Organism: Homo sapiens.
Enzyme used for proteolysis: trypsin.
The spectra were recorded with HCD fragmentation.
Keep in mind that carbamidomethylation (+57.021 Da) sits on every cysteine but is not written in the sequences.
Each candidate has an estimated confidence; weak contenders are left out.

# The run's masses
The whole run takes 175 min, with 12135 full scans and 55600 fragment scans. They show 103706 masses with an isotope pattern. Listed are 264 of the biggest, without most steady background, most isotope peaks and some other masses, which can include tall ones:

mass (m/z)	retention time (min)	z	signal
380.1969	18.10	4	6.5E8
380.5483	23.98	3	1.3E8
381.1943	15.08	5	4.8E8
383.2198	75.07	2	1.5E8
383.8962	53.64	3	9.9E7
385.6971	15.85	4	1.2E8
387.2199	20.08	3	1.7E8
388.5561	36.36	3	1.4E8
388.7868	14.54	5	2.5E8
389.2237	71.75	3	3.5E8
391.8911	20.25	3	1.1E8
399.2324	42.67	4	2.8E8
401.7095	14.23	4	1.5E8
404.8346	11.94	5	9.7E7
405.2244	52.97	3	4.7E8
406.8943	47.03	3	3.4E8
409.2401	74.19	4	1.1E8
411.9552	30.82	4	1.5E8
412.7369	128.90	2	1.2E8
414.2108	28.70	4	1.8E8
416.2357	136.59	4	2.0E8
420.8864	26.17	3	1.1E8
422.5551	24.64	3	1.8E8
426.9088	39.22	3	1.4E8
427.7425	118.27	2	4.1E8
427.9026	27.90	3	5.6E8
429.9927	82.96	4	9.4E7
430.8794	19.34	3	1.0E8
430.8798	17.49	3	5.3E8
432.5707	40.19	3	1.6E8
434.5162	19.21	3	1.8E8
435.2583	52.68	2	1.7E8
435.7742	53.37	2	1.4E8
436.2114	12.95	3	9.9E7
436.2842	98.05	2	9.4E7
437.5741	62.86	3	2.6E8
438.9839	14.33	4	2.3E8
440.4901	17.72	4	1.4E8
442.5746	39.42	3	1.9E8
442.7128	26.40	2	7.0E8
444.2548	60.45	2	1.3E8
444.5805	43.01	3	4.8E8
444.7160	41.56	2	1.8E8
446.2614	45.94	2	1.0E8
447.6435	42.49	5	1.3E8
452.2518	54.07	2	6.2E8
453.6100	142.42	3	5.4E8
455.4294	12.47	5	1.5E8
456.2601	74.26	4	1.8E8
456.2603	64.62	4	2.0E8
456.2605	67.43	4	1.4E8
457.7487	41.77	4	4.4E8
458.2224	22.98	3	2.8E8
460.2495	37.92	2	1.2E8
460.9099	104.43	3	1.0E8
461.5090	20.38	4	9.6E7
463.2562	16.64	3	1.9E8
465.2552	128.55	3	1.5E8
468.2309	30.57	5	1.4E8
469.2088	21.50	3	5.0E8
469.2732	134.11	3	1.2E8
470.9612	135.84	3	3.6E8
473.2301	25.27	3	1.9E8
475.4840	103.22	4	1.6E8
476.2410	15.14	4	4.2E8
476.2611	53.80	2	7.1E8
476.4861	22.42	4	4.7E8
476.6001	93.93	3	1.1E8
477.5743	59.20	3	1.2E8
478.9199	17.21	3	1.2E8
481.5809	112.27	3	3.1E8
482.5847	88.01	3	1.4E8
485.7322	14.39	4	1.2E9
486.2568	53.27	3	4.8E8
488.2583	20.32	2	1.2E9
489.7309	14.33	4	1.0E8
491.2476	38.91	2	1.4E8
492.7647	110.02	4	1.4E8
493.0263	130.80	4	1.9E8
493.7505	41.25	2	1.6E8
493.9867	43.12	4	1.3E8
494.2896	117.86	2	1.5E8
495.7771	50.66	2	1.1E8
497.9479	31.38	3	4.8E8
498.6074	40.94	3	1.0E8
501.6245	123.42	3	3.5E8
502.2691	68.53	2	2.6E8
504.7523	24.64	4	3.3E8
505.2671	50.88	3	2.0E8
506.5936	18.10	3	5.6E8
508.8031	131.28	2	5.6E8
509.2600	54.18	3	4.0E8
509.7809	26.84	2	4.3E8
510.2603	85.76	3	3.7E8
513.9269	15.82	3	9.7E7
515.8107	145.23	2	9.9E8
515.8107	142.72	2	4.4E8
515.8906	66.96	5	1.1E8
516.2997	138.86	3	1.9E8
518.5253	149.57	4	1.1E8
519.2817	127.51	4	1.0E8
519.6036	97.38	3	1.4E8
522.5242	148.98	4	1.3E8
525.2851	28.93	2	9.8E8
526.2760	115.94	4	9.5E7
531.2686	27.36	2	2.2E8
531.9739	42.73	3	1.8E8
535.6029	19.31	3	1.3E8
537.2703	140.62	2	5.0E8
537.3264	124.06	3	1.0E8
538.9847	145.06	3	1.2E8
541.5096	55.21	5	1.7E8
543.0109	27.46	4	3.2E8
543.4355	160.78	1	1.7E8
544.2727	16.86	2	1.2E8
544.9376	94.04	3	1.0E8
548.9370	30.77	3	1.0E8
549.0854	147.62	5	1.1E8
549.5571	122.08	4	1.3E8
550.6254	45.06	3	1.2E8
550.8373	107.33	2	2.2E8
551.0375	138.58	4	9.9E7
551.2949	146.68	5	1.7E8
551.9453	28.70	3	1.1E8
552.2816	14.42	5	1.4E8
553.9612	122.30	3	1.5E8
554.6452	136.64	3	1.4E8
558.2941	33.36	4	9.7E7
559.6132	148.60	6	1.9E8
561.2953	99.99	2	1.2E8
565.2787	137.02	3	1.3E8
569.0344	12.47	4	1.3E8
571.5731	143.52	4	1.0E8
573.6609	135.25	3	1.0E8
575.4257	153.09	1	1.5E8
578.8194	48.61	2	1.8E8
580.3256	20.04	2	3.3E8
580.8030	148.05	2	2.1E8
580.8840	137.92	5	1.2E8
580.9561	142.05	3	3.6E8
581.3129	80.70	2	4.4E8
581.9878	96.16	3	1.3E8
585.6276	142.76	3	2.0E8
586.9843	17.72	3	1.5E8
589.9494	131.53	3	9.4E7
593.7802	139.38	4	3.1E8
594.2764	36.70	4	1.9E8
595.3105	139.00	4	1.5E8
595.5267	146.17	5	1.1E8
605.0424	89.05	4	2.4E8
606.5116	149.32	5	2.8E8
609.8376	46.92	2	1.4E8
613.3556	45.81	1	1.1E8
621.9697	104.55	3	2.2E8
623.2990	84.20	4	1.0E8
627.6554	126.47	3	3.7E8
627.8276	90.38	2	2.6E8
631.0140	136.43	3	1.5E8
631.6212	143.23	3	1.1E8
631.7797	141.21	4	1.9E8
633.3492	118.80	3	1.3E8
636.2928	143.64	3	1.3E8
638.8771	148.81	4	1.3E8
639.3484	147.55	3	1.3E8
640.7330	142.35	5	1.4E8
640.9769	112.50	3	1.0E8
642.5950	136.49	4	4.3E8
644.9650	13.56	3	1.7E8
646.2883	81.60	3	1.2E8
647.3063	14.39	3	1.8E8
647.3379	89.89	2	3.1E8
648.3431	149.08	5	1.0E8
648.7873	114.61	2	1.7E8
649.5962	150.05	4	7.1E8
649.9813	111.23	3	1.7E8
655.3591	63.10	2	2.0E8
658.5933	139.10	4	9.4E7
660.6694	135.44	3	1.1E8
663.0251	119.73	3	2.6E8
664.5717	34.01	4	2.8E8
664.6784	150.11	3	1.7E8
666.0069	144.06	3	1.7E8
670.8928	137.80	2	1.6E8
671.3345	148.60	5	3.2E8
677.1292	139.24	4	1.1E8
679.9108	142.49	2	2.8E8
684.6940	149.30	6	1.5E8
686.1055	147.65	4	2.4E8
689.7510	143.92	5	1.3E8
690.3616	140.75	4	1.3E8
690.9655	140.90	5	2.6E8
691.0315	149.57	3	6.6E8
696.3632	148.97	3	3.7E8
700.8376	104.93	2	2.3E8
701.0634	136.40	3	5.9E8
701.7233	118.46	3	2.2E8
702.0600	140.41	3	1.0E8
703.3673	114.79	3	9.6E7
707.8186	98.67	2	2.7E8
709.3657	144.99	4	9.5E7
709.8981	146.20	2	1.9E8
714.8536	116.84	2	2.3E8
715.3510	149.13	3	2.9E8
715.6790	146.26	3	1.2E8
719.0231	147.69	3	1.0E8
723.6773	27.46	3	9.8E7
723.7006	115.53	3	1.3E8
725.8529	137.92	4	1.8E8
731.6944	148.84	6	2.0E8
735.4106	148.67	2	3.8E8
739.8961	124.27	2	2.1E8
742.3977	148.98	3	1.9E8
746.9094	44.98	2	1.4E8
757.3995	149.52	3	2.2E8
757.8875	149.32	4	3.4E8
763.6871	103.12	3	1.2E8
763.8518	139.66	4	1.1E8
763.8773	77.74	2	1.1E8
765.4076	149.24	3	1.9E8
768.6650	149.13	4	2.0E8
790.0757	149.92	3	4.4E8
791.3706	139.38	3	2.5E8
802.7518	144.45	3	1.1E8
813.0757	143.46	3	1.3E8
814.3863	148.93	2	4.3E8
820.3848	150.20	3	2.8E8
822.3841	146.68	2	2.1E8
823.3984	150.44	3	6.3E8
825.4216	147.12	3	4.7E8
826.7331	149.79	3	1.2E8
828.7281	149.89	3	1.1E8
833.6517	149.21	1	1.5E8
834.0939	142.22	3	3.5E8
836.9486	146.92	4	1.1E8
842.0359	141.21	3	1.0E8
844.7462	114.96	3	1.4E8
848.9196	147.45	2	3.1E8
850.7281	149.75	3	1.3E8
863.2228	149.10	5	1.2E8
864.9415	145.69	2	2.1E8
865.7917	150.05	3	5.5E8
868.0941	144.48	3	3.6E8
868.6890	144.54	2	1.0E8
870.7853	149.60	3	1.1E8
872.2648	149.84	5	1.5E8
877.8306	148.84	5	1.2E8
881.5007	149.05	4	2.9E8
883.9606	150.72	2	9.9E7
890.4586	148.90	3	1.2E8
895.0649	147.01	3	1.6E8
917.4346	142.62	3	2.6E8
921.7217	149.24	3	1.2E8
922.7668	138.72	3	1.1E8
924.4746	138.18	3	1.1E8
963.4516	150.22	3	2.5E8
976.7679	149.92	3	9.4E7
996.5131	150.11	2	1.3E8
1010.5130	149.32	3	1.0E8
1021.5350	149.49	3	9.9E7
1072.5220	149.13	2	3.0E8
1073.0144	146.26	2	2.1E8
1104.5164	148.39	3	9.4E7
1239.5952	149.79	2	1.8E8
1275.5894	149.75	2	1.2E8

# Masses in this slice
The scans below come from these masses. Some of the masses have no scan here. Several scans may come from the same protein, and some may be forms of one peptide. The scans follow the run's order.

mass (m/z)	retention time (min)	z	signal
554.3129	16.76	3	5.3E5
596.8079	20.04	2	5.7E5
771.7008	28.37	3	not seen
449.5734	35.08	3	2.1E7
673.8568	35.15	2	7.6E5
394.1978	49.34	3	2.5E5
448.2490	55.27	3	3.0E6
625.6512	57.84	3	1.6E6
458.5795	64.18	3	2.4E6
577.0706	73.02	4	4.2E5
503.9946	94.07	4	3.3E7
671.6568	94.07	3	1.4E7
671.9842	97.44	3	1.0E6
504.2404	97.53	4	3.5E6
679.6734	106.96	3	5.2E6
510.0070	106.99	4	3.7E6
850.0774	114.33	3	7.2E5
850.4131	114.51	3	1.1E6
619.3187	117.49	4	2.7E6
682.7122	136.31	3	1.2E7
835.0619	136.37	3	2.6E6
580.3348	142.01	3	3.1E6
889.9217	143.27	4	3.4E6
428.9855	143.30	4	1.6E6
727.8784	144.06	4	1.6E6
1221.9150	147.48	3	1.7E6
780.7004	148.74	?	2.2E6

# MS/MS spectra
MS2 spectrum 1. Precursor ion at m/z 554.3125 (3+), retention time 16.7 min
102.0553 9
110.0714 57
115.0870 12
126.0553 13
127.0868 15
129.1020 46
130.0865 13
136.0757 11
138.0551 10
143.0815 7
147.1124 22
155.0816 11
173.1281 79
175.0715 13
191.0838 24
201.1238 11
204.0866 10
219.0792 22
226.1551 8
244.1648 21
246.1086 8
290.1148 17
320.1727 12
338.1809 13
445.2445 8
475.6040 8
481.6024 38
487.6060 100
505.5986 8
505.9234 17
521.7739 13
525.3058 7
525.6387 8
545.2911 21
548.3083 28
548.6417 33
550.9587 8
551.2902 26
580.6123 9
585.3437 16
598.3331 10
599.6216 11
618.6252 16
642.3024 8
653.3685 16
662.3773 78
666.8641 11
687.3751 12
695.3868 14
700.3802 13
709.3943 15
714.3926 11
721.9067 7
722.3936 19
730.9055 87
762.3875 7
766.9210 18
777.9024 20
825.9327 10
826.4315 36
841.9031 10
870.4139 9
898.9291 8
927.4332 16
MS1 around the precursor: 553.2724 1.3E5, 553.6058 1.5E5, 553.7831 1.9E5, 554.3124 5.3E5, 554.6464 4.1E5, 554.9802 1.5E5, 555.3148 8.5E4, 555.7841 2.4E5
Marked peaks: y1+ at 147.11; y2+ at 244.16; y11++ at 662.38; y12++ at 730.91; y12+++ at 487.61; b2+ at 201.12; b3+ at 338.18; y1-H2O+ at 129.10; y1-NH3+ at 130.09; y2-H2O+ at 226.16; y11-H2O++ at 653.37; y12-H2O++ at 721.91; y12-NH3++ at 722.39; b3-H2O+ at 320.17; b12-H2O++ at 700.38; a2+ at 173.13; parent-H2O+++ at 548.31; parent-NH3+++ at 548.64; imm. E at 102.06; imm. H at 110.07
Proposed peptide: SLHSIIRHRESTPK
Confidence: 75%
Protein: Tubulin--tyrosine ligase-like protein 12 (TTLL12, Q14166), if the peptide is right

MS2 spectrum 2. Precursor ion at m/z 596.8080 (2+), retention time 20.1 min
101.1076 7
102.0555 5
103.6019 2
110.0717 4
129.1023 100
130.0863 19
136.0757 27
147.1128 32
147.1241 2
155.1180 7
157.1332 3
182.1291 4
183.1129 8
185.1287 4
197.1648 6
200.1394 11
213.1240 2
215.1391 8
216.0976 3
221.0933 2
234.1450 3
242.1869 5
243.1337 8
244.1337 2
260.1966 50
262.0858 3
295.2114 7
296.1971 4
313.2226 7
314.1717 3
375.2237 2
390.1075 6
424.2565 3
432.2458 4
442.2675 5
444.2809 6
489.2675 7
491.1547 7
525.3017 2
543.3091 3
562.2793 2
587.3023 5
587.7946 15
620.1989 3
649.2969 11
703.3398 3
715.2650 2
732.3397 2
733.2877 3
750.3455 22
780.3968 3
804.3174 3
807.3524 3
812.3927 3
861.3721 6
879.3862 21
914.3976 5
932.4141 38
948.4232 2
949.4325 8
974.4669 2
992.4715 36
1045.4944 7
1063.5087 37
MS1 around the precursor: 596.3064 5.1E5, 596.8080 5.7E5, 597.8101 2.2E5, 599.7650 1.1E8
Marked peaks: y1+ at 147.11; y2+ at 260.20; y3+ at 375.22; y4+ at 432.25; y5+ at 489.27; y6+ at 649.30; y7+ at 750.35; y8+ at 879.39; y9+ at 992.47; y10+ at 1063.51; b2+ at 200.14; b3+ at 313.22; b4+ at 442.27; b5+ at 543.31; b6+ at 703.34; b9+ at 932.41; b10+ at 1045.49; y1-H2O+ at 129.10; y1-NH3+ at 130.09; y2-H2O+ at 242.19; y7-H2O+ at 732.34; y8-H2O+ at 861.37; y9-H2O+ at 974.47; b2-H2O+ at 182.13; b2-NH3+ at 183.11; b3-H2O+ at 295.21; b3-NH3+ at 296.20; b4-H2O+ at 424.26; b5-H2O+ at 525.30; b9-H2O+ at 914.40; a1+ at 101.11; parent-H2O++ at 587.30; parent-NH3++ at 587.79; internal AL-CO at 157.13; internal AL at 185.13; internal LE-CO at 215.14; internal LE at 243.13; internal TC at 262.09; internal ALE at 314.17; internal CGGD at 390.11; imm. E at 102.06
Proposed peptide: KALETCGGDLK picked at isotope +1
Confidence: 90%
Protein: Elongation factor Ts, mitochondrial (TSFM, P43897)

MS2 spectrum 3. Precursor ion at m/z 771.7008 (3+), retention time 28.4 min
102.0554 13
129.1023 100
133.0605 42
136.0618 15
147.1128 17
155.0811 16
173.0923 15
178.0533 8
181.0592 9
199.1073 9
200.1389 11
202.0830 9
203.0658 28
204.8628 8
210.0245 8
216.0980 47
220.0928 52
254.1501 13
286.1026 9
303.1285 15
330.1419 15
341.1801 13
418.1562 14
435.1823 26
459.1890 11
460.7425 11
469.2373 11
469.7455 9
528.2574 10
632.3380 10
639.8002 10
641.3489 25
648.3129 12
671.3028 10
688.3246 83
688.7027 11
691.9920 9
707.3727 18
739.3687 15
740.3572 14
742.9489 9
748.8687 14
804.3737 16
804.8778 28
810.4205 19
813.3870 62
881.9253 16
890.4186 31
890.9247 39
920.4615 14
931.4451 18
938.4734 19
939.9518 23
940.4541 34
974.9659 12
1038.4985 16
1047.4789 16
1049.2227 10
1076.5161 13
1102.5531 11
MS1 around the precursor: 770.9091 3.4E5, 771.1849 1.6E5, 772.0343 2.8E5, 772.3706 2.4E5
Marked peaks: y1+ at 133.06; y2+ at 220.09; y4+ at 435.18; y7+ at 688.32; b5+ at 528.26; b8+ at 810.42; b9+ at 938.47; b9++ at 469.75; b12++ at 648.31; b15++ at 813.39; b17++ at 890.42; b18++ at 939.95; y2-H2O+ at 202.08; y2-NH3+ at 203.07; y3-H2O+ at 330.14; y4-NH3+ at 418.16; y7-NH3+ at 671.30; b9-H2O+ at 920.46; b9-H2O++ at 460.74; b12-NH3++ at 639.80; b14-H2O++ at 740.36; b15-H2O++ at 804.37; b15-NH3++ at 804.88; b17-NH3++ at 881.93; b18-NH3++ at 931.45; b19-NH3++ at 974.97; b20-H2O++ at 1038.50; a1+ at 102.06; internal GP at 155.08; internal SQ at 216.10; internal PGV at 254.15; internal SQS at 303.13; internal PGVS at 341.18; internal PMET at 459.19; internal PGVSQ at 469.24; b17++ 13C at 890.92; b18++ 13C at 940.45
Proposed peptide: EGRQGPGKQPMETTQPGVSQSN
Confidence: 90%
Protein: Testis-specific Y-encoded-like protein 5 (TSPYL5, Q86VY4)

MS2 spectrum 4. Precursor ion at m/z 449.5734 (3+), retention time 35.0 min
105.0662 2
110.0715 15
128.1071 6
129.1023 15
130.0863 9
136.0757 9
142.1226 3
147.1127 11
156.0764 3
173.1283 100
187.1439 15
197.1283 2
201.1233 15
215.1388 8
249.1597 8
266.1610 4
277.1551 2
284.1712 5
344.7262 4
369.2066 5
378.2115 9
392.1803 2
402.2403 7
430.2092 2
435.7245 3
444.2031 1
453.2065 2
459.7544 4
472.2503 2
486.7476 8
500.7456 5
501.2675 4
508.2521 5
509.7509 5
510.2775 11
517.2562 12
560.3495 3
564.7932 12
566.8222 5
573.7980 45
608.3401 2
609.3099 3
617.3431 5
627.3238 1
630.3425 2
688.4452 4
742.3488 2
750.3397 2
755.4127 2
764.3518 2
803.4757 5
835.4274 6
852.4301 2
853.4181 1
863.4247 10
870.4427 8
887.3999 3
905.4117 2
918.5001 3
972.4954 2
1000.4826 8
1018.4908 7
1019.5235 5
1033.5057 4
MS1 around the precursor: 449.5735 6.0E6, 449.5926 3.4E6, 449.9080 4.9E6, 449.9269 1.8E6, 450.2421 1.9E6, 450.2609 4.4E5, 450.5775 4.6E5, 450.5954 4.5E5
Marked peaks: y1+ at 147.11; y2+ at 284.17; y6+ at 755.41; y6++ at 378.21; y7+ at 870.44; y7++ at 435.72; y8+ at 1033.51; y8++ at 517.26; y9++ at 573.80; y10++ at 630.34; b2+ at 201.12; y1-H2O+ at 129.10; y1-NH3+ at 130.09; y2-H2O+ at 266.16; y6-H2O++ at 369.21; y7-H2O+ at 852.43; y7-NH3+ at 853.42; y8-H2O++ at 508.25; y9-H2O++ at 564.79; a2+ at 173.13; internal LY-CO at 249.16; internal LY at 277.16; internal LYD at 392.18; internal ERSV at 472.25; imm. H at 110.07; imm. Y at 136.08
Proposed peptide: SILYDERSVHK
Confidence: 99%
Protein: Proteasome subunit alpha type-2 (PSMA2, P25787)

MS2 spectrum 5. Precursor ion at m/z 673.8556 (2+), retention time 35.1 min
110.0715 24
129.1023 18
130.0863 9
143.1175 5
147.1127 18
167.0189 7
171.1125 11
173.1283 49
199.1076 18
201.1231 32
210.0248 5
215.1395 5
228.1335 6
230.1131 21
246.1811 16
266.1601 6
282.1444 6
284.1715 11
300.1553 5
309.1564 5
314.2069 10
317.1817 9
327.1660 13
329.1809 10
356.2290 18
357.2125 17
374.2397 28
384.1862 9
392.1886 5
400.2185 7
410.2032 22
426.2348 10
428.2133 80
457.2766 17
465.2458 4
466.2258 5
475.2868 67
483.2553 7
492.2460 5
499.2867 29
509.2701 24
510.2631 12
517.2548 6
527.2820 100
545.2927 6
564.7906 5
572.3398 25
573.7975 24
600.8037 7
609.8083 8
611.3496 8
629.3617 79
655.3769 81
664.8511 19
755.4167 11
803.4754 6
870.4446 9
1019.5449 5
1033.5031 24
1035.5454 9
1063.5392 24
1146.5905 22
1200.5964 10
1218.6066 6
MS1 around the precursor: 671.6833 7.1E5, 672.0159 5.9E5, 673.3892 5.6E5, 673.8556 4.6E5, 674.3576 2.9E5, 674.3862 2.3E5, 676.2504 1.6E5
Same neutral mass as scan 4, at another charge and at about the same time. The peaks in common include scan 4's b2+, y1+, y2+, y6+, y7+, y8+, y8++ and y9++.
Marked peaks: y1+ at 147.11; y2+ at 284.17; y6+ at 755.42; y7+ at 870.44; y8+ at 1033.50; y8++ at 517.25; y9+ at 1146.59; y9++ at 573.80; b2+ at 201.12; b3+ at 314.21; b9+ at 1063.54; b10+ at 1200.60; b10++ at 600.80; y1-H2O+ at 129.10; y1-NH3+ at 130.09; y2-H2O+ at 266.16; y9-H2O++ at 564.79; a2+ at 173.13; a9+ at 1035.55; parent-H2O++ at 664.85; imm. H at 110.07
Proposed peptide: SILYDERSVHK
Confidence: 99%
Protein: Proteasome subunit alpha type-2 (PSMA2, P25787)

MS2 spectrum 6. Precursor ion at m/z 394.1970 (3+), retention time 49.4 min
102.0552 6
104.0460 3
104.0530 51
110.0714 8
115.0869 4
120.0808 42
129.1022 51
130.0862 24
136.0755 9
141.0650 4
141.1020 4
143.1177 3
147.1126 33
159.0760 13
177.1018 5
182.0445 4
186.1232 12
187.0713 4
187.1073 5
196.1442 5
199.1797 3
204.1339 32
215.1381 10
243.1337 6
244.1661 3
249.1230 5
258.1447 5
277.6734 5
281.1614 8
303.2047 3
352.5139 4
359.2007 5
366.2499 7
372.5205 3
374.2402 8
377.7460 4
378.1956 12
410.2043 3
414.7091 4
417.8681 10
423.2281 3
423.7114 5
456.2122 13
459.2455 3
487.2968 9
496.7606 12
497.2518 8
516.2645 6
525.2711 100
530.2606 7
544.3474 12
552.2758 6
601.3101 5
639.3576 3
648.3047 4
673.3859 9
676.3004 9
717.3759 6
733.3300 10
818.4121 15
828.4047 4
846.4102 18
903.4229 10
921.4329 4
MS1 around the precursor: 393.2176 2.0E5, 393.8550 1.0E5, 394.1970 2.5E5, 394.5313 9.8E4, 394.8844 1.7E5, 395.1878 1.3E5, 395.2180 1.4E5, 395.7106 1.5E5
Marked peaks: y1+ at 147.11; y2+ at 204.13; y4+ at 374.24; y8++ at 423.23; y9++ at 496.76; y10++ at 525.27; y1-H2O+ at 129.10; y1-NH3+ at 130.09; y2-H2O+ at 186.12; y2-NH3+ at 187.11; y8-NH3++ at 414.71; y10-H2O++ at 516.26; internal EG-CO at 159.08; internal EG at 187.07; imm. E at 102.06; imm. M at 104.05; imm. F at 120.08
Proposed peptide: MGFREGEGLGK
Confidence: 99%
Protein: Cap-specific mRNA (nucleoside-2'-O-)-methyltransferase 1 (CMTR1, Q8N1G2)

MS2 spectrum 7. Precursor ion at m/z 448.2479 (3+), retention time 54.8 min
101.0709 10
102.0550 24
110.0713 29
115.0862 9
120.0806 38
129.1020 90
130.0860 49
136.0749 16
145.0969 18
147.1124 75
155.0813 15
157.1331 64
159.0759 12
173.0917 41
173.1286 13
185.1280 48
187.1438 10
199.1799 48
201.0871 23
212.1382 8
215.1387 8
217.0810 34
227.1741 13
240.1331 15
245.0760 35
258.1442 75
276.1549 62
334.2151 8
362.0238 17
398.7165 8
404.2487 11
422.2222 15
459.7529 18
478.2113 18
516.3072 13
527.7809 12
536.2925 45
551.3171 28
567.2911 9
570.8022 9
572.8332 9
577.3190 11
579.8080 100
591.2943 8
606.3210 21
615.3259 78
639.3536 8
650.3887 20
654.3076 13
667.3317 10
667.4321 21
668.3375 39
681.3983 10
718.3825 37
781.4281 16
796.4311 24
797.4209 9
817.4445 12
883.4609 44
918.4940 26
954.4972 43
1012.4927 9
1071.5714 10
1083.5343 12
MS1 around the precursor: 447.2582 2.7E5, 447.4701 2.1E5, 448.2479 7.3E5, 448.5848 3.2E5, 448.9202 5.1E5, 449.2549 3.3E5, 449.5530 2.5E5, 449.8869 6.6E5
Marked peaks: y1+ at 147.11; y2+ at 276.15; y4+ at 478.21; y5+ at 591.29; y9+ at 1071.57; y9++ at 536.29; y10++ at 579.81; y11++ at 615.33; b2+ at 185.13; b6+ at 639.35; y1-H2O+ at 129.10; y1-NH3+ at 130.09; y2-H2O+ at 258.14; y9-NH3++ at 527.78; y10-H2O++ at 570.80; y11-H2O++ at 606.32; a2+ at 157.13; internal AS at 159.08; internal IL-CO at 199.18; internal DE-CO at 217.08; internal IL at 227.17; internal DE at 245.08; internal PNRILS at 681.40; imm. E at 102.06
Proposed peptide: IASPNRILSDEK
Confidence: 99%
Protein: von Willebrand factor A domain-containing protein 8 (VWA8, A3KMH1)

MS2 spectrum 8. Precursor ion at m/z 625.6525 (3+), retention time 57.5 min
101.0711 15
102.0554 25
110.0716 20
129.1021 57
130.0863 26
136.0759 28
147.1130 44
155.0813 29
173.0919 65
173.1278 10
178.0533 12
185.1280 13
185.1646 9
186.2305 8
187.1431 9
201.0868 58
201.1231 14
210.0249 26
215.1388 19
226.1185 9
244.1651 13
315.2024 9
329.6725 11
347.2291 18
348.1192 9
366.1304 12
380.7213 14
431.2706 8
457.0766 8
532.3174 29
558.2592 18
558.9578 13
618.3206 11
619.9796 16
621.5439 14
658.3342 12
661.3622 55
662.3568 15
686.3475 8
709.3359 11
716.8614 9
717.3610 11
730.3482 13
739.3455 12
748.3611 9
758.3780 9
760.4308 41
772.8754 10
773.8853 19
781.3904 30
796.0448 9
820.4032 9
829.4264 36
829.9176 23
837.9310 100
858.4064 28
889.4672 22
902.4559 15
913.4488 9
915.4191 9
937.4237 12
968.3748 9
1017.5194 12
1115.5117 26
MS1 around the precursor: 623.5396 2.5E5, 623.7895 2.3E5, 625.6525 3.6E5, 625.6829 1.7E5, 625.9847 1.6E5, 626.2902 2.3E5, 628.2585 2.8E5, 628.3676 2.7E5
Marked peaks: y1+ at 147.11; y3+ at 431.27; y4+ at 532.32; y5+ at 661.36; y6+ at 760.43; y6++ at 380.72; y7+ at 889.47; y8+ at 1017.52; y11++ at 716.86; y12++ at 781.39; y13++ at 837.93; y13+++ at 558.96; y14++ at 902.46; b2+ at 201.09; b6+ at 730.35; b7+ at 858.41; b9+ at 1115.51; b9++ at 558.26; y1-H2O+ at 129.10; y1-NH3+ at 130.09; y12-NH3++ at 772.88; y13-NH3++ at 829.43; a2+ at 173.09; parent-NH3+++ at 619.98; imm. Q at 101.07; imm. E at 102.06; y11++ 13C at 717.36
Proposed peptide: AELERMQQEVETQRK
Confidence: 99%
Protein: Kinesin-like protein KIF16B (KIF16B, Q96L93)

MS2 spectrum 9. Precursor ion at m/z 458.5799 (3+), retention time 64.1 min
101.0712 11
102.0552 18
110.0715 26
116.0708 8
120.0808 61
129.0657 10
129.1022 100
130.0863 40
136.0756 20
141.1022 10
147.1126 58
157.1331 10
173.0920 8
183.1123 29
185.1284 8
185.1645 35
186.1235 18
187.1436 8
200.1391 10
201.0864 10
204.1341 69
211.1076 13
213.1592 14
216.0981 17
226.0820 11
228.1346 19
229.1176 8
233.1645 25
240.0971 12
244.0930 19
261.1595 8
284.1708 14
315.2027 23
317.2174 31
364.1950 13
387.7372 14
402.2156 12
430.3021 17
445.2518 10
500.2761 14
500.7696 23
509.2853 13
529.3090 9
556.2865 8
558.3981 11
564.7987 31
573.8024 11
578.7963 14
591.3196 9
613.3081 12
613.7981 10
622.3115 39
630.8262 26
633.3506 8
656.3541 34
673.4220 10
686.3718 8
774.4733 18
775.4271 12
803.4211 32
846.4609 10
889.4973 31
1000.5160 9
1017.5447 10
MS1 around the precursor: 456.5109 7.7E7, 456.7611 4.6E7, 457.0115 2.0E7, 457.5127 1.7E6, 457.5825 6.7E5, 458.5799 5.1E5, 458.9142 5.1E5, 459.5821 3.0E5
Marked peaks: y1+ at 147.11; y2+ at 204.13; y3+ at 317.22; y4+ at 430.30; y5+ at 558.40; y6+ at 673.42; y7+ at 774.47; y7++ at 387.74; y8+ at 889.50; y8++ at 445.25; y9+ at 1017.54; y9++ at 509.29; y10++ at 573.80; y11++ at 630.83; b2+ at 228.13; y1-H2O+ at 129.10; y1-NH3+ at 130.09; y2-H2O+ at 186.12; y9-NH3+ at 1000.52; y9-H2O++ at 500.28; y9-NH3++ at 500.77; y10-H2O++ at 564.80; y11-NH3++ at 622.31; b2-NH3+ at 211.11; a2+ at 200.14; internal NE-CO at 216.10; internal NE-H2O at 226.08; internal NE at 244.09; imm. Q at 101.07; imm. E at 102.06
Proposed peptide: LNEQDTDKLLGK
Confidence: 99%
Protein: Pleckstrin homology domain-containing family A member 6 (PLEKHA6, Q9Y2H5)

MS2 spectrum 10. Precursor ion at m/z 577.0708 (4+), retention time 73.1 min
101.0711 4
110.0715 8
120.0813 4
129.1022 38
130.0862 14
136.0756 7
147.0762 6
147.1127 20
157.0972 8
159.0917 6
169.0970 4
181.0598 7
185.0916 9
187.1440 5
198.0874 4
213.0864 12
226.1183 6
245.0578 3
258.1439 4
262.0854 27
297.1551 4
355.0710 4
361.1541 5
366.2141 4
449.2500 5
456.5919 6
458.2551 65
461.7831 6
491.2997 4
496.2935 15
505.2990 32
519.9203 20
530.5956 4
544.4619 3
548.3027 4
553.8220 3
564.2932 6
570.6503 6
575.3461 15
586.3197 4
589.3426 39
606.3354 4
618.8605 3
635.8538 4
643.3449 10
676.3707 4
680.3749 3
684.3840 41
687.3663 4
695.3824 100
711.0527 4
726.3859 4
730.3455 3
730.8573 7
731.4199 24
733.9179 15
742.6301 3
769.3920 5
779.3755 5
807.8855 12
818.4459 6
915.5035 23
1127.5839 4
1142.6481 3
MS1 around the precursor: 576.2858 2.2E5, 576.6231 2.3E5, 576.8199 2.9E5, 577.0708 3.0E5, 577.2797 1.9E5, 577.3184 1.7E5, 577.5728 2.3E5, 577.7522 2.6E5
Marked peaks: y1+ at 147.11; y6+ at 731.42; y6++ at 366.21; y7+ at 818.45; y8+ at 915.50; y8++ at 458.26; y10+ at 1127.58; y10++ at 564.29; b8++ at 461.78; b9++ at 505.30; b10++ at 553.82; b11++ at 589.34; b13++ at 695.38; y1-H2O+ at 129.10; y1-NH3+ at 130.09; y2-NH3++ at 147.08; y8-H2O++ at 449.25; b4-NH3+ at 496.29; internal SP-CO at 157.10; internal PA at 169.10; internal SP at 185.09; internal PD at 213.09; internal PSPRPA at 606.34; imm. Q at 101.07; imm. Y at 136.08
Proposed peptide: RRSLQLPASPAPDPSPRPAYK picked at isotope +1
Confidence: 90%
Protein: Pleckstrin homology domain-containing family A member 6 (PLEKHA6, Q9Y2H5)

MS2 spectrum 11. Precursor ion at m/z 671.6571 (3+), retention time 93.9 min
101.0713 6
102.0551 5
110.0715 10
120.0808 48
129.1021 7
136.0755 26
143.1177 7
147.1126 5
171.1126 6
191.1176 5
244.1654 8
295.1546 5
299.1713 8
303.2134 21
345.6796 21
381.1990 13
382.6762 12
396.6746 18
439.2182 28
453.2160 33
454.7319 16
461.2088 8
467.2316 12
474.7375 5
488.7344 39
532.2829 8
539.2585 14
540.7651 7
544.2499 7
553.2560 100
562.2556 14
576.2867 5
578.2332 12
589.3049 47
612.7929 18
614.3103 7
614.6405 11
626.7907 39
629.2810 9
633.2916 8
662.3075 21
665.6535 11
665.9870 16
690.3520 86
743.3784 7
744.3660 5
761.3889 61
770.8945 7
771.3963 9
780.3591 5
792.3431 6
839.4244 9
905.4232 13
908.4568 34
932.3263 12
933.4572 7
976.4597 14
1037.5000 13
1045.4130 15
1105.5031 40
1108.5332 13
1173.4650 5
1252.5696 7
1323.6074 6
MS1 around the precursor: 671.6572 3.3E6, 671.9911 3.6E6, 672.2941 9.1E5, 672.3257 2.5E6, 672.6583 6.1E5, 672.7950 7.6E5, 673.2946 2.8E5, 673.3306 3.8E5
Marked peaks: y1+ at 147.11; y2+ at 303.21; y4+ at 532.28; y5+ at 589.30; y5++ at 295.15; y6+ at 690.35; y6++ at 345.68; y7+ at 761.39; y7++ at 381.20; y8+ at 908.46; y8++ at 454.73; y9+ at 1037.50; y10+ at 1108.53; y13++ at 770.89; y14++ at 839.42; y15+++ at 614.31; b5+ at 629.28; b6+ at 792.34; b6++ at 396.67; b7+ at 905.42; b7++ at 453.22; b8+ at 976.46; b8++ at 488.73; b9+ at 1105.50; b9++ at 553.26; b10+ at 1252.57; b10++ at 626.79; b11+ at 1323.61; b11++ at 662.31; y1-H2O+ at 129.10; y7-H2O+ at 743.38; y7-NH3+ at 744.37; b9-H2O++ at 544.25; parent-H2O+++ at 665.65; parent-NH3+++ at 665.99; imm. E at 102.06; imm. H at 110.07; imm. F at 120.08; imm. Y at 136.08; y15+++ 13C at 614.64; y13++ 13C at 771.40
Proposed peptide: GDYHRYLAEFATGNDRK
Confidence: 99%
Protein: 14-3-3 protein epsilon (YWHAE, P62258)

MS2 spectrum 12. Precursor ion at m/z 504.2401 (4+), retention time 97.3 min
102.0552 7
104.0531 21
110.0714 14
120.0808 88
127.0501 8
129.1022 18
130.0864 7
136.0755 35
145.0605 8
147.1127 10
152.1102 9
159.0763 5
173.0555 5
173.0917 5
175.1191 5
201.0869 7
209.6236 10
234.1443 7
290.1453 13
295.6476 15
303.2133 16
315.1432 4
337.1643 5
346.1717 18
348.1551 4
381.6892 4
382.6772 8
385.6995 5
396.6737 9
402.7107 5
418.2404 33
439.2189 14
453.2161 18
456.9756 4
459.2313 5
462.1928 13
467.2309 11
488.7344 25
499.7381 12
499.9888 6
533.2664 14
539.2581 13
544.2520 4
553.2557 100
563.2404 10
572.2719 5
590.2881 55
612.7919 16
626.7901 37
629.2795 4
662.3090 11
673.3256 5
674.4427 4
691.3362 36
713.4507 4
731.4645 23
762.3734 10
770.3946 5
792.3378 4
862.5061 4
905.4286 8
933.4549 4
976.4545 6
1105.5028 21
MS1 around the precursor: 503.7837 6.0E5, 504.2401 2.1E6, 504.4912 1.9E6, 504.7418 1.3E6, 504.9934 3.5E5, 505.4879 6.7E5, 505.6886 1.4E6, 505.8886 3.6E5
Compared with scan 11, the neutral mass is about 0.98 Da heavier. The peaks in common include scan 11's b8+, b8++, b9+, b9++, b10++, b11++, y1+ and y2+. Moved by the same mass, divided by the ion's charge: that scan's y4+ to 533.27, y5+ to 590.29, y5++ to 295.65, y6+ to 691.34, y6++ to 346.17.
Marked peaks: y1+ at 147.11; y2+ at 303.21; y2++ at 152.11; y3+ at 418.24; y3++ at 209.62; y4+ at 533.27; y5+ at 590.29; y5++ at 295.65; y6+ at 691.34; y6++ at 346.17; y7+ at 762.37; y7++ at 381.69; b2+ at 173.06; b5+ at 629.28; b5++ at 315.14; b6+ at 792.34; b6++ at 396.67; b7+ at 905.43; b7++ at 453.22; b8+ at 976.45; b8++ at 488.73; b9+ at 1105.50; b9++ at 553.26; b10++ at 626.79; b11++ at 662.31; y1-H2O+ at 129.10; y1-NH3+ at 130.09; y5-H2O+ at 572.27; y6-H2O+ at 673.33; y6-H2O++ at 337.16; b9-H2O++ at 544.25; a2+ at 145.06; parent-H2O++++ at 499.74; internal TG at 159.08; internal AT at 173.09; internal AE at 201.09; internal AEF at 348.16; imm. E at 102.06; imm. H at 110.07; imm. F at 120.08; imm. Y at 136.08; parent-H2O++++ 13C at 499.99
Proposed peptide: GDYHRYLAEFATGN(+0.98)DRK
Confidence: 99%
Protein: 14-3-3 protein epsilon (YWHAE, P62258)

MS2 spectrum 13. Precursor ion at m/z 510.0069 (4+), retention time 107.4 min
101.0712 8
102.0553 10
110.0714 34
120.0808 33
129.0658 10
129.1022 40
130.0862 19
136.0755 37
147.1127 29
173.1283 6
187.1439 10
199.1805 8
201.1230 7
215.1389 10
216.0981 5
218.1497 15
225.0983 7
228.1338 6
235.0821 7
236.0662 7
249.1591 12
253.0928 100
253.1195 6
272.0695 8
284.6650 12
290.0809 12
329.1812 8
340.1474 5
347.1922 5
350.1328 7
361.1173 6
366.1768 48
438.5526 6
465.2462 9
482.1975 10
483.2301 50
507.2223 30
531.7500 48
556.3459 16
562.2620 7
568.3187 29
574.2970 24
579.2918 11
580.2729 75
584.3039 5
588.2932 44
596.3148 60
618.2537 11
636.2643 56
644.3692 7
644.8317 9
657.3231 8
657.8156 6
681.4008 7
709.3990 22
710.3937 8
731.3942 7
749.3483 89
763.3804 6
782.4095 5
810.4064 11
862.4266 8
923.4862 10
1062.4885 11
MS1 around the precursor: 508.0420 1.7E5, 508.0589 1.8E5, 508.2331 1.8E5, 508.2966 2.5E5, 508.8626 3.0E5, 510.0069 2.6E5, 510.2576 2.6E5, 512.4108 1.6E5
Marked peaks: y1+ at 147.11; y2+ at 218.15; y3+ at 347.19; y4+ at 507.22; y5+ at 636.26; y6+ at 749.35; y7+ at 862.43; b2+ at 253.09; b3+ at 366.18; b4+ at 465.25; b5+ at 580.27; b9+ at 1062.49; b9++ at 531.75; b10++ at 588.29; b11++ at 644.83; y1-H2O+ at 129.10; y1-NH3+ at 130.09; y2-NH3+ at 201.12; y3-H2O+ at 329.18; y5-H2O+ at 618.25; b2-H2O+ at 235.08; b5-H2O+ at 562.26; b10-H2O++ at 579.29; a2+ at 225.10; internal NI at 228.13; internal EC-H2O at 272.07; internal EC at 290.08; internal CEA at 361.12; internal PRDN at 483.23; internal PRDNI at 596.31; internal PRDNIL at 709.40; imm. E at 102.06; imm. H at 110.07
Proposed peptide: DHIVDPRDNILIECEAK
Confidence: 99%
Protein: Neurofascin (NFASC, O94856)

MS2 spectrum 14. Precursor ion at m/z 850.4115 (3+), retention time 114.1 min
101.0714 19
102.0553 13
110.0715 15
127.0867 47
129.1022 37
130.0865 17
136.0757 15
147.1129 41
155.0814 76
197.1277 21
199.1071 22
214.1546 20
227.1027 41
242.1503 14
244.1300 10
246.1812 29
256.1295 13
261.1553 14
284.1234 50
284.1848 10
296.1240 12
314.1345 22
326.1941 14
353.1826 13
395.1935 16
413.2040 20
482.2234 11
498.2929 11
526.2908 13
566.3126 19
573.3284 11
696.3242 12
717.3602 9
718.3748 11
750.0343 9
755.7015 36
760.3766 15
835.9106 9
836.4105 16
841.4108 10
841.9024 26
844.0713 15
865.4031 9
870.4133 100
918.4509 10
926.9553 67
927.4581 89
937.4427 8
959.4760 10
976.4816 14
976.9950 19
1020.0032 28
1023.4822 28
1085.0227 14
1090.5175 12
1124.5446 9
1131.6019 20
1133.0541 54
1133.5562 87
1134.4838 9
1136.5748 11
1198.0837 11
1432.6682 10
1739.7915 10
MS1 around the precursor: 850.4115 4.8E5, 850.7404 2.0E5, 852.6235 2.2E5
Marked peaks: y1+ at 147.11; y2+ at 246.18; y5+ at 573.33; y10+ at 1131.60; y10++ at 566.31; y14++ at 760.38; y15++ at 841.90; y16++ at 870.41; y17++ at 926.96; y18++ at 976.48; y19++ at 1020.00; y21++ at 1133.05; y21+++ at 755.70; b2+ at 155.08; b3+ at 284.12; b7+ at 696.32; y1-H2O+ at 129.10; y1-NH3+ at 130.09; y17-NH3++ at 918.45; y21-NH3++ at 1124.54; a2+ at 127.09; a3+ at 256.13; parent-H2O+++ at 844.07; internal PT at 199.11; internal PE at 227.10; internal PES-H2O at 296.12; internal PES at 314.13; internal PESV at 413.20; imm. E at 102.06; imm. Y at 136.08; y17++ 13C at 927.46; y21++ 13C at 1133.56
Proposed peptide: GPEPESVIGYSGEDYPRAAPTEVK picked at isotope +1
Confidence: 99%
Protein: Neurofascin (NFASC, O94856)

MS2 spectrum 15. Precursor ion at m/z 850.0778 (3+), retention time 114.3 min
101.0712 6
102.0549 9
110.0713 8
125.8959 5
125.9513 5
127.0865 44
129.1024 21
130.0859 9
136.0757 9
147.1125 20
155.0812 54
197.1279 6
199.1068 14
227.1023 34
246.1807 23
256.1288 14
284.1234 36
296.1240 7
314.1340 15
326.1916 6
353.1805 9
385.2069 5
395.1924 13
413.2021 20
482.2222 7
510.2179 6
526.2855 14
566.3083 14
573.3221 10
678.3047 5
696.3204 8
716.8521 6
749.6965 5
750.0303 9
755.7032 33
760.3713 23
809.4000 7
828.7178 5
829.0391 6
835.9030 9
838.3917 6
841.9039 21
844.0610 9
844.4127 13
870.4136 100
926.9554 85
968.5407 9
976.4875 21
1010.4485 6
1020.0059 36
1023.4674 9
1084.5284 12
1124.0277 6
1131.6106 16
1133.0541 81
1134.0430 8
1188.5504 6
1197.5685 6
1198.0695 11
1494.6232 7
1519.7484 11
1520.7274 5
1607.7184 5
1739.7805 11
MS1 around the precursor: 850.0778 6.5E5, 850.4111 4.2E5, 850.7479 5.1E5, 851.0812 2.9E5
Marked peaks: y1+ at 147.11; y2+ at 246.18; y5+ at 573.32; y10+ at 1131.61; y10++ at 566.31; y13++ at 716.85; y14+ at 1519.75; y14++ at 760.37; y15++ at 841.90; y16++ at 870.41; y17++ at 926.96; y18++ at 976.49; y19++ at 1020.01; y20++ at 1084.53; y21++ at 1133.05; y21+++ at 755.70; y22++ at 1197.57; b2+ at 155.08; b3+ at 284.12; b5+ at 510.22; b7+ at 696.32; b8+ at 809.40; y1-H2O+ at 129.10; y1-NH3+ at 130.09; b7-H2O+ at 678.30; a2+ at 127.09; a3+ at 256.13; a5+ at 482.22; internal PT at 199.11; internal PE at 227.10; internal PES-H2O at 296.12; internal PES at 314.13; internal PESV at 413.20; internal PESVI at 526.29; imm. E at 102.05; imm. Y at 136.08; y22++ 13C at 1198.07
Proposed peptide: GPEPESVIGYSGEDYPRAAPTEVK
Confidence: 99%
Protein: Neurofascin (NFASC, O94856)

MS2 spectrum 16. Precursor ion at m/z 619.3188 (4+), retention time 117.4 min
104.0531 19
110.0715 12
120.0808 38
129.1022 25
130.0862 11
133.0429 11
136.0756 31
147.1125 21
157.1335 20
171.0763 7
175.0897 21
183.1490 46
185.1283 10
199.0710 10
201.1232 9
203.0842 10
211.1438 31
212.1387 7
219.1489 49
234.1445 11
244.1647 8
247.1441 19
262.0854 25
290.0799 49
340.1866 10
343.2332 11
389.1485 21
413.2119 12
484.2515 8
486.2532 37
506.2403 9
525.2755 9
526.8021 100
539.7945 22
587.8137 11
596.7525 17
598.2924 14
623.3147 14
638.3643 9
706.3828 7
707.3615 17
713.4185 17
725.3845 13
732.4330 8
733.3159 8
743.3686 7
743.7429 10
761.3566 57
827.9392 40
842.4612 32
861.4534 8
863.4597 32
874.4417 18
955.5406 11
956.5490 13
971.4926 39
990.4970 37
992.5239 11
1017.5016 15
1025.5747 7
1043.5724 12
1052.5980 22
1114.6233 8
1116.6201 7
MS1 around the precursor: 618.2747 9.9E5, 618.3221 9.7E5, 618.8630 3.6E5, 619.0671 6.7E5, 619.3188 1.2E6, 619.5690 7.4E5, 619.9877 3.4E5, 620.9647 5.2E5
Marked peaks: y1+ at 147.11; y3+ at 413.21; y4+ at 484.25; y5+ at 598.29; y6+ at 761.36; y7+ at 874.44; y8+ at 971.49; y8++ at 486.25; y19++ at 992.52; b2+ at 290.08; b3+ at 389.15; b12++ at 623.31; y1-H2O+ at 129.10; y1-NH3+ at 130.09; b14-H2O++ at 707.36; b15-NH3++ at 743.37; a1+ at 133.04; a2+ at 262.09; imm. H at 110.07; imm. Y at 136.08
Proposed peptide: CEVTSGTLRIGAVSAPIYNAHEK picked at isotope +1
Confidence: 99%
Protein: von Willebrand factor A domain-containing protein 8 (VWA8, A3KMH1)

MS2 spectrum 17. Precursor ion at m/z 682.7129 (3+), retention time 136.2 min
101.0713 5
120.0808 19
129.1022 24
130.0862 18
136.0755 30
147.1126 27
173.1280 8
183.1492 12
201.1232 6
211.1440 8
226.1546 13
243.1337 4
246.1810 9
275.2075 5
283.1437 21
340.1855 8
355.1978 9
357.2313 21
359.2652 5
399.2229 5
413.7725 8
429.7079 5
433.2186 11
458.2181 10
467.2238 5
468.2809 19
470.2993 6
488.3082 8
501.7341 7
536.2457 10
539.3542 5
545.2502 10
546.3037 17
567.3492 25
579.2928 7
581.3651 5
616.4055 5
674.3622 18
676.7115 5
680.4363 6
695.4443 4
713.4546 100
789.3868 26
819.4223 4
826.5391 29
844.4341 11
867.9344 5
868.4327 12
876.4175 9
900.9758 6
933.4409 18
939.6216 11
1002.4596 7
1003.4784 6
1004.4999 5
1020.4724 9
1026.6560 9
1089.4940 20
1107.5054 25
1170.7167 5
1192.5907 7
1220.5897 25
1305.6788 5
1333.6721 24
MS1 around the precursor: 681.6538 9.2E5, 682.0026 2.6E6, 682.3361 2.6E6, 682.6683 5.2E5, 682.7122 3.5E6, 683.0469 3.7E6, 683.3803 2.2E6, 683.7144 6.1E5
Marked peaks: y1+ at 147.11; y2+ at 246.18; y3+ at 359.27; y4+ at 488.31; y5+ at 616.41; y6+ at 713.45; y6++ at 357.23; y7+ at 826.54; y7++ at 413.77; y8+ at 939.62; y9+ at 1026.66; y11+ at 1170.72; b3+ at 433.22; b4+ at 546.30; b5+ at 674.36; b6+ at 789.39; b7+ at 876.42; b8+ at 933.44; b8++ at 467.22; b9+ at 1020.47; b10+ at 1107.51; b11+ at 1220.59; b12+ at 1333.67; b15++ at 844.43; b16++ at 900.98; y1-H2O+ at 129.10; y1-NH3+ at 130.09; y4-H2O+ at 470.30; y6-H2O+ at 695.44; b7-H2O++ at 429.71; b8-H2O++ at 458.22; b9-H2O+ at 1002.46; b9-H2O++ at 501.73; b10-H2O+ at 1089.49; b10-H2O++ at 545.25; a11+ at 1192.59; a12+ at 1305.68; parent-H2O+++ at 676.71; internal SL-CO at 173.13; internal LP-CO at 183.15; internal SL at 201.12; internal LP at 211.14; internal PK at 226.15; internal EL at 243.13; internal PKE at 355.20; internal LPKE at 468.28; internal PKEIV at 567.35; imm. Q at 101.07; imm. F at 120.08
Proposed peptide: RFELQDSGSSLLPKEIVK
Confidence: 99%
Protein: von Willebrand factor A domain-containing protein 8 (VWA8, A3KMH1)

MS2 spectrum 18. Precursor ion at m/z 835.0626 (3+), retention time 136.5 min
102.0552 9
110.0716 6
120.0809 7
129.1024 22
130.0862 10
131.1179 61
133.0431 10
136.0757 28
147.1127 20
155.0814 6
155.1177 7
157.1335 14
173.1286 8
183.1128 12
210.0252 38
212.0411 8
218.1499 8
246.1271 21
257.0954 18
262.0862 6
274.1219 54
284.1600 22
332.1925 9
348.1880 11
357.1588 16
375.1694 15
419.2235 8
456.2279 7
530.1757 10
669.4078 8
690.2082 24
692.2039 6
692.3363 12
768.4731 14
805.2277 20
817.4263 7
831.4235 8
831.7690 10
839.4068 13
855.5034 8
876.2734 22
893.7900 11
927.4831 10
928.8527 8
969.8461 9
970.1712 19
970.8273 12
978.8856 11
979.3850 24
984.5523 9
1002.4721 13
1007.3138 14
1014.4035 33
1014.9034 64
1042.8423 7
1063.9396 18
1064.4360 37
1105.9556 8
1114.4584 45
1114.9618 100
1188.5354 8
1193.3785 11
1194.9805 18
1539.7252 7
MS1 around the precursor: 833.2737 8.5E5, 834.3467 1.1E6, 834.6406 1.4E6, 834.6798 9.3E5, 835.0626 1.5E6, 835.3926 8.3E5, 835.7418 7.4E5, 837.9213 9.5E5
Marked peaks: y1+ at 147.11; y3+ at 348.19; y4+ at 419.22; y6+ at 692.34; y7+ at 839.41; y8+ at 1002.47; y10+ at 1188.54; b6+ at 669.41; b7+ at 768.47; b8+ at 855.50; b9+ at 984.55; y1-H2O+ at 129.10; y1-NH3+ at 130.09; a2+ at 157.13; imm. E at 102.06; imm. F at 120.08; imm. C(cam) at 133.04; imm. Y at 136.08
Proposed peptide: ALRITNVSEEDSGEYFCLASNK
Confidence: 99%
Protein: Neurofascin (NFASC, O94856)

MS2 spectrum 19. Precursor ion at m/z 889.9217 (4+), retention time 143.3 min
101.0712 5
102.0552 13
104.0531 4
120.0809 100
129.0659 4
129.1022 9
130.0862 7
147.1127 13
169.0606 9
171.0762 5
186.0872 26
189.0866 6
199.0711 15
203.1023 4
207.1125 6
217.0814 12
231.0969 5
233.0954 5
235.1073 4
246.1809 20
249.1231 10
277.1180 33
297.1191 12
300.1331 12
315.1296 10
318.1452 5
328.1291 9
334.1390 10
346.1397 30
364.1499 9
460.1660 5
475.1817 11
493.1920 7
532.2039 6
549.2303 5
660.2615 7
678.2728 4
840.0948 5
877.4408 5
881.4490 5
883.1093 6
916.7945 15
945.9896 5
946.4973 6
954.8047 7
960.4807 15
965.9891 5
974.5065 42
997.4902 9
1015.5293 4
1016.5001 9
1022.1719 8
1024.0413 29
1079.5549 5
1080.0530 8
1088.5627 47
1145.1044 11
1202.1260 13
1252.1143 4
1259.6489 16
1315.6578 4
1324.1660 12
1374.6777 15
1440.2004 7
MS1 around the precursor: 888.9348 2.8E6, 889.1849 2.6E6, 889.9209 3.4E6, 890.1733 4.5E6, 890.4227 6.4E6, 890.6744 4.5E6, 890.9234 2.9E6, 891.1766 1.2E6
Marked peaks: y1+ at 147.11; y2+ at 246.18; y16++ at 945.99; y17++ at 974.51; y18++ at 1024.04; y19++ at 1088.56; y20++ at 1145.10; y21++ at 1202.13; y22++ at 1259.65; y22+++ at 840.09; y23++ at 1324.17; y23+++ at 883.11; y24++ at 1374.68; y24+++ at 916.79; y25++ at 1440.20; y25+++ at 960.48; y27+++ at 1022.17; b2+ at 217.08; b3+ at 364.15; b4+ at 493.19; b6+ at 678.27; y1-H2O+ at 129.10; y1-NH3+ at 130.09; y17-NH3++ at 965.99; y18-NH3++ at 1015.53; y19-H2O++ at 1079.55; y19-NH3++ at 1080.05; y23-NH3++ at 1315.66; b2-H2O+ at 199.07; b3-H2O+ at 346.14; b4-H2O+ at 475.18; b5-H2O+ at 532.20; b6-H2O+ at 660.26; a1+ at 102.06; a2+ at 189.09; internal AG at 129.07; internal GQ at 186.09; internal TE-CO at 203.10; internal SF-CO at 207.11; internal TE at 231.10; internal MT at 233.10; internal SF at 235.11; internal FE-CO at 249.12; internal FE at 277.12; internal EGQ-H2O at 297.12; internal EGQ at 315.13; internal FEG at 334.14; internal TEDN at 460.17; imm. Q at 101.07; imm. M at 104.05; imm. F at 120.08; y16++ 13C at 946.50
Proposed peptide: ESFEGQMTEDNIEVGICNEAGFRRLTPTEVK
Confidence: 99%
Protein: Proteasome subunit alpha type-2 (PSMA2, P25787)

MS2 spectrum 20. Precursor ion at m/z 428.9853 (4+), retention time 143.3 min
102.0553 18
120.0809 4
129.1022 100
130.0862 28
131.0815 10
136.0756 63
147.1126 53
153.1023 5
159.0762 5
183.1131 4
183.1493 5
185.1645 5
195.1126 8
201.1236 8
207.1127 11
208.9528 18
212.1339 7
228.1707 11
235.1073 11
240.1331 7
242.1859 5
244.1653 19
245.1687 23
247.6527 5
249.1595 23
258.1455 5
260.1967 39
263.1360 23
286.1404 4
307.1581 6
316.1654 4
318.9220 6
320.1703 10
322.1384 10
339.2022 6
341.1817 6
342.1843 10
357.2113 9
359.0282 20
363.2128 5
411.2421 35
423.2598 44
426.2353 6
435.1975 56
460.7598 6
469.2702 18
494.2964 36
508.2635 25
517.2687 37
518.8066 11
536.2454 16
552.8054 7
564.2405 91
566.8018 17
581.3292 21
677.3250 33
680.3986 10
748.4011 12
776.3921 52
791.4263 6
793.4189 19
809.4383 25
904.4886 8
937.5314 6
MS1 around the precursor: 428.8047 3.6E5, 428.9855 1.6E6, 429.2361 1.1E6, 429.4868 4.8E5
Marked peaks: y1+ at 147.11; y2+ at 260.20; y3+ at 423.26; y3++ at 212.13; y4+ at 494.30; y4++ at 247.65; y5+ at 581.33; y6+ at 680.40; y7+ at 809.44; y8+ at 937.53; y8++ at 469.27; y9++ at 518.81; b2+ at 320.17; b3+ at 435.20; b4+ at 564.24; b5+ at 677.33; b6+ at 776.39; b7+ at 904.49; b8++ at 517.27; b9++ at 566.80; y1-H2O+ at 129.10; y1-NH3+ at 130.09; y2-H2O+ at 242.19; y7-H2O+ at 791.43; y8-NH3++ at 460.76; b8-H2O++ at 508.26; a4+ at 536.25; a6+ at 748.40; internal SA-CO at 131.08; internal SA at 159.08; internal AY-CO at 207.11; internal VK at 228.17; internal AY at 235.11; internal KE-H2O at 240.13; internal KE at 258.15; internal SAY at 322.14; internal VKE-H2O at 339.20; internal VKE at 357.21; imm. E at 102.06; imm. Y at 136.08
Proposed peptide: RYDEIVKEVSAYIK
Confidence: 99%
Protein: Elongation factor 1-alpha 2 (EEF1A2, Q05639)

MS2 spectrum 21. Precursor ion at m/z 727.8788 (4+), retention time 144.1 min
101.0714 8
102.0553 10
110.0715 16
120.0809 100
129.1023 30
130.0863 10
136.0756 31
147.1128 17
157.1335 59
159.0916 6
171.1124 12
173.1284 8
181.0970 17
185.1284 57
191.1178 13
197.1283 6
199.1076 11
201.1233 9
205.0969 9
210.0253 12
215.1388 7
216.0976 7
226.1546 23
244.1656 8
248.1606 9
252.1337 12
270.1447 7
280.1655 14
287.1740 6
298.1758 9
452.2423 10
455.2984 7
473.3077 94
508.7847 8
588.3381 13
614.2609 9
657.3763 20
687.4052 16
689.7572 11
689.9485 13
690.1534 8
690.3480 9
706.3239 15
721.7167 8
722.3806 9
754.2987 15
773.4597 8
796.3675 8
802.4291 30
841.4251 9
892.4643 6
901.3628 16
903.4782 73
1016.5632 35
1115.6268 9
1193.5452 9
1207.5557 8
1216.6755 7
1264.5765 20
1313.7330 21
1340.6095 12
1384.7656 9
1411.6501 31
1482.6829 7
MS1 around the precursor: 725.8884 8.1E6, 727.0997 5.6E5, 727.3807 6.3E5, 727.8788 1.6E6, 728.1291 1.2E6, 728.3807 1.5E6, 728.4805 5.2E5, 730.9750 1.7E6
Marked peaks: y1+ at 147.11; y2+ at 248.16; y4+ at 473.31; y5+ at 588.34; y6+ at 687.41; y7+ at 802.43; y8+ at 903.48; y8++ at 452.24; y9+ at 1016.56; y9++ at 508.78; y10+ at 1115.63; y11+ at 1216.68; y12+ at 1313.73; y13+ at 1384.77; b2+ at 185.13; b13+ at 1411.65; b13++ at 706.32; y1-H2O+ at 129.10; y1-NH3+ at 130.09; y4-H2O+ at 455.30; a2+ at 157.13; internal PT-CO at 171.11; internal TV-CO at 173.13; internal PT-H2O at 181.10; internal LT-H2O at 197.13; internal PT at 199.11; internal TV at 201.12; internal FG at 205.10; internal LT at 215.14; internal PK at 226.15; internal APT-H2O at 252.13; internal APT at 270.14; internal PTV-H2O at 280.17; internal PTV at 298.18; imm. E at 102.06; imm. F at 120.08; imm. Y at 136.08
Proposed peptide: IAFGGETDEATRYIAPTVLTDVDPKTK
Confidence: 99%
Protein: Aldehyde dehydrogenase family 3 member A2 (ALDH3A2, P51648)

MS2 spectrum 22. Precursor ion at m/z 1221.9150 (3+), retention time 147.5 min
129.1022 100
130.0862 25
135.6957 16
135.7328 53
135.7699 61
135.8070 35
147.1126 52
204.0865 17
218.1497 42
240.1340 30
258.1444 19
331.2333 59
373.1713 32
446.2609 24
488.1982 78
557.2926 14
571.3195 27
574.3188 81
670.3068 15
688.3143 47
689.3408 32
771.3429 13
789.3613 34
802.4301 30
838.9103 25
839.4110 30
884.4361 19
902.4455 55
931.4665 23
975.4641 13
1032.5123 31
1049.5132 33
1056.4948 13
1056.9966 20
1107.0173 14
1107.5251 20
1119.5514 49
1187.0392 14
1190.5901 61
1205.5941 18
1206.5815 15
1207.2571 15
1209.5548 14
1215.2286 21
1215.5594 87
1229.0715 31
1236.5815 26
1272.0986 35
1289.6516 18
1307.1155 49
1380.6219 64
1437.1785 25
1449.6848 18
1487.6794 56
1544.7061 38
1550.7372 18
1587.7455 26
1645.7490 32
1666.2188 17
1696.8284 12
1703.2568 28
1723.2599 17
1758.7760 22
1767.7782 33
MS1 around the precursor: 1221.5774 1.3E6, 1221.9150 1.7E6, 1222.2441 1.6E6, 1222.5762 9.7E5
Marked peaks: y1+ at 147.11; y2+ at 218.15; y3+ at 331.23; y4+ at 446.26; y5+ at 574.32; y6+ at 689.34; y7+ at 802.43; y8+ at 931.47; y9+ at 1032.51; y10+ at 1119.55; y11+ at 1190.59; y12+ at 1289.65; y13+ at 1449.68; y14+ at 1550.74; y22++ at 1229.07; y24++ at 1307.12; y26++ at 1437.18; b2+ at 258.14; b3+ at 373.17; b4+ at 488.20; b6+ at 688.31; b7+ at 789.36; b8+ at 902.45; b9+ at 1049.51; b11+ at 1205.59; b15++ at 838.91; b19++ at 1056.49; b20++ at 1107.02; b21++ at 1187.04; b22++ at 1236.58; b23++ at 1272.10; b28++ at 1544.71; y1-H2O+ at 129.10; y1-NH3+ at 130.09; y5-NH3+ at 557.29; b2-H2O+ at 240.13; b6-H2O+ at 670.31; b7-H2O+ at 771.34; b8-H2O+ at 884.44; parent-H2O+++ at 1215.23; parent-NH3+++ at 1215.56; b15++ 13C at 839.41; b19++ 13C at 1057.00; b20++ 13C at 1107.53
Proposed peptide: KEDDSLTIFGVAERDQGSYTCVASTELDQDLAK picked at isotope +2
Confidence: 99%
Protein: Neurofascin (NFASC, O94856)

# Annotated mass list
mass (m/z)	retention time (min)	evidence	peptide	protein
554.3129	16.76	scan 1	SLHSIIRHRESTPK (uncertain)	TTLL12, if the peptide is right
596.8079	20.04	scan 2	KALETCGGDLK picked at isotope +1	TSFM
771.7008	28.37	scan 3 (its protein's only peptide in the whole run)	EGRQGPGKQPMETTQPGVSQSN	TSPYL5 (rests on one peptide)
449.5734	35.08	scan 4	SILYDERSVHK	PSMA2
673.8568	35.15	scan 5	SILYDERSVHK	PSMA2
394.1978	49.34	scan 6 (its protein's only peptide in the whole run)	MGFREGEGLGK	CMTR1 (rests on one peptide)
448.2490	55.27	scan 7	IASPNRILSDEK	VWA8
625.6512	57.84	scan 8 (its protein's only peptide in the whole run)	AELERMQQEVETQRK	KIF16B (rests on one peptide)
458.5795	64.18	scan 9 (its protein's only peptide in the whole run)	LNEQDTDKLLGK	PLEKHA6 (rests on one peptide)
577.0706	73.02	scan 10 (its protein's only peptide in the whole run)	RRSLQLPASPAPDPSPRPAYK picked at isotope +1	PLEKHA6 (rests on one peptide)
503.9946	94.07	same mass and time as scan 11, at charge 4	GDYHRYLAEFATGNDRK	YWHAE
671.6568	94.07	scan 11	GDYHRYLAEFATGNDRK	YWHAE
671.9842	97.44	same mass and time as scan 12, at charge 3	GDYHRYLAEFATGN(+0.98)DRK	YWHAE
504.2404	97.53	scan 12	GDYHRYLAEFATGN(+0.98)DRK	YWHAE
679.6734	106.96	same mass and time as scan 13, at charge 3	DHIVDPRDNILIECEAK	NFASC
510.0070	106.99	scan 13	DHIVDPRDNILIECEAK	NFASC
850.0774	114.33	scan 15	GPEPESVIGYSGEDYPRAAPTEVK	NFASC
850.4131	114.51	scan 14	GPEPESVIGYSGEDYPRAAPTEVK picked at isotope +1	NFASC
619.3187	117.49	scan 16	CEVTSGTLRIGAVSAPIYNAHEK picked at isotope +1	VWA8
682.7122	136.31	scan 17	RFELQDSGSSLLPKEIVK	VWA8
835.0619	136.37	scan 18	ALRITNVSEEDSGEYFCLASNK	NFASC
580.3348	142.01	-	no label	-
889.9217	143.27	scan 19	ESFEGQMTEDNIEVGICNEAGFRRLTPTEVK	PSMA2
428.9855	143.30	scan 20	RYDEIVKEVSAYIK	EEF1A2
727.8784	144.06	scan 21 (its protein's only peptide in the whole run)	IAFGGETDEATRYIAPTVLTDVDPKTK	ALDH3A2 (rests on one peptide)
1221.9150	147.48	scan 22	KEDDSLTIFGVAERDQGSYTCVASTELDQDLAK picked at isotope +2	NFASC
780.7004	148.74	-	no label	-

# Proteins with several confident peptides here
- Scans 4, 5 and 19: 2 peptides of Proteasome subunit alpha type-2 (PSMA2, P25787). These scans cover residues 54-64 and 197-227 of its 234 residues.
- Scans 7, 16 and 17: 3 peptides of von Willebrand factor A domain-containing protein 8 (VWA8, A3KMH1). These scans cover residues 361-378, 724-746 and 1353-1364 of its 1905 residues.
- Scans 9 and 10: 2 peptides of Pleckstrin homology domain-containing family A member 6 (PLEKHA6, Q9Y2H5). These scans cover residues 525-536 and 840-860 of its 1048 residues.
- Scans 13, 14, 15, 18 and 22: 4 peptides of Neurofascin (NFASC, O94856). These scans cover residues 50-66, 300-321, 572-604 and 810-833 of its 1347 residues.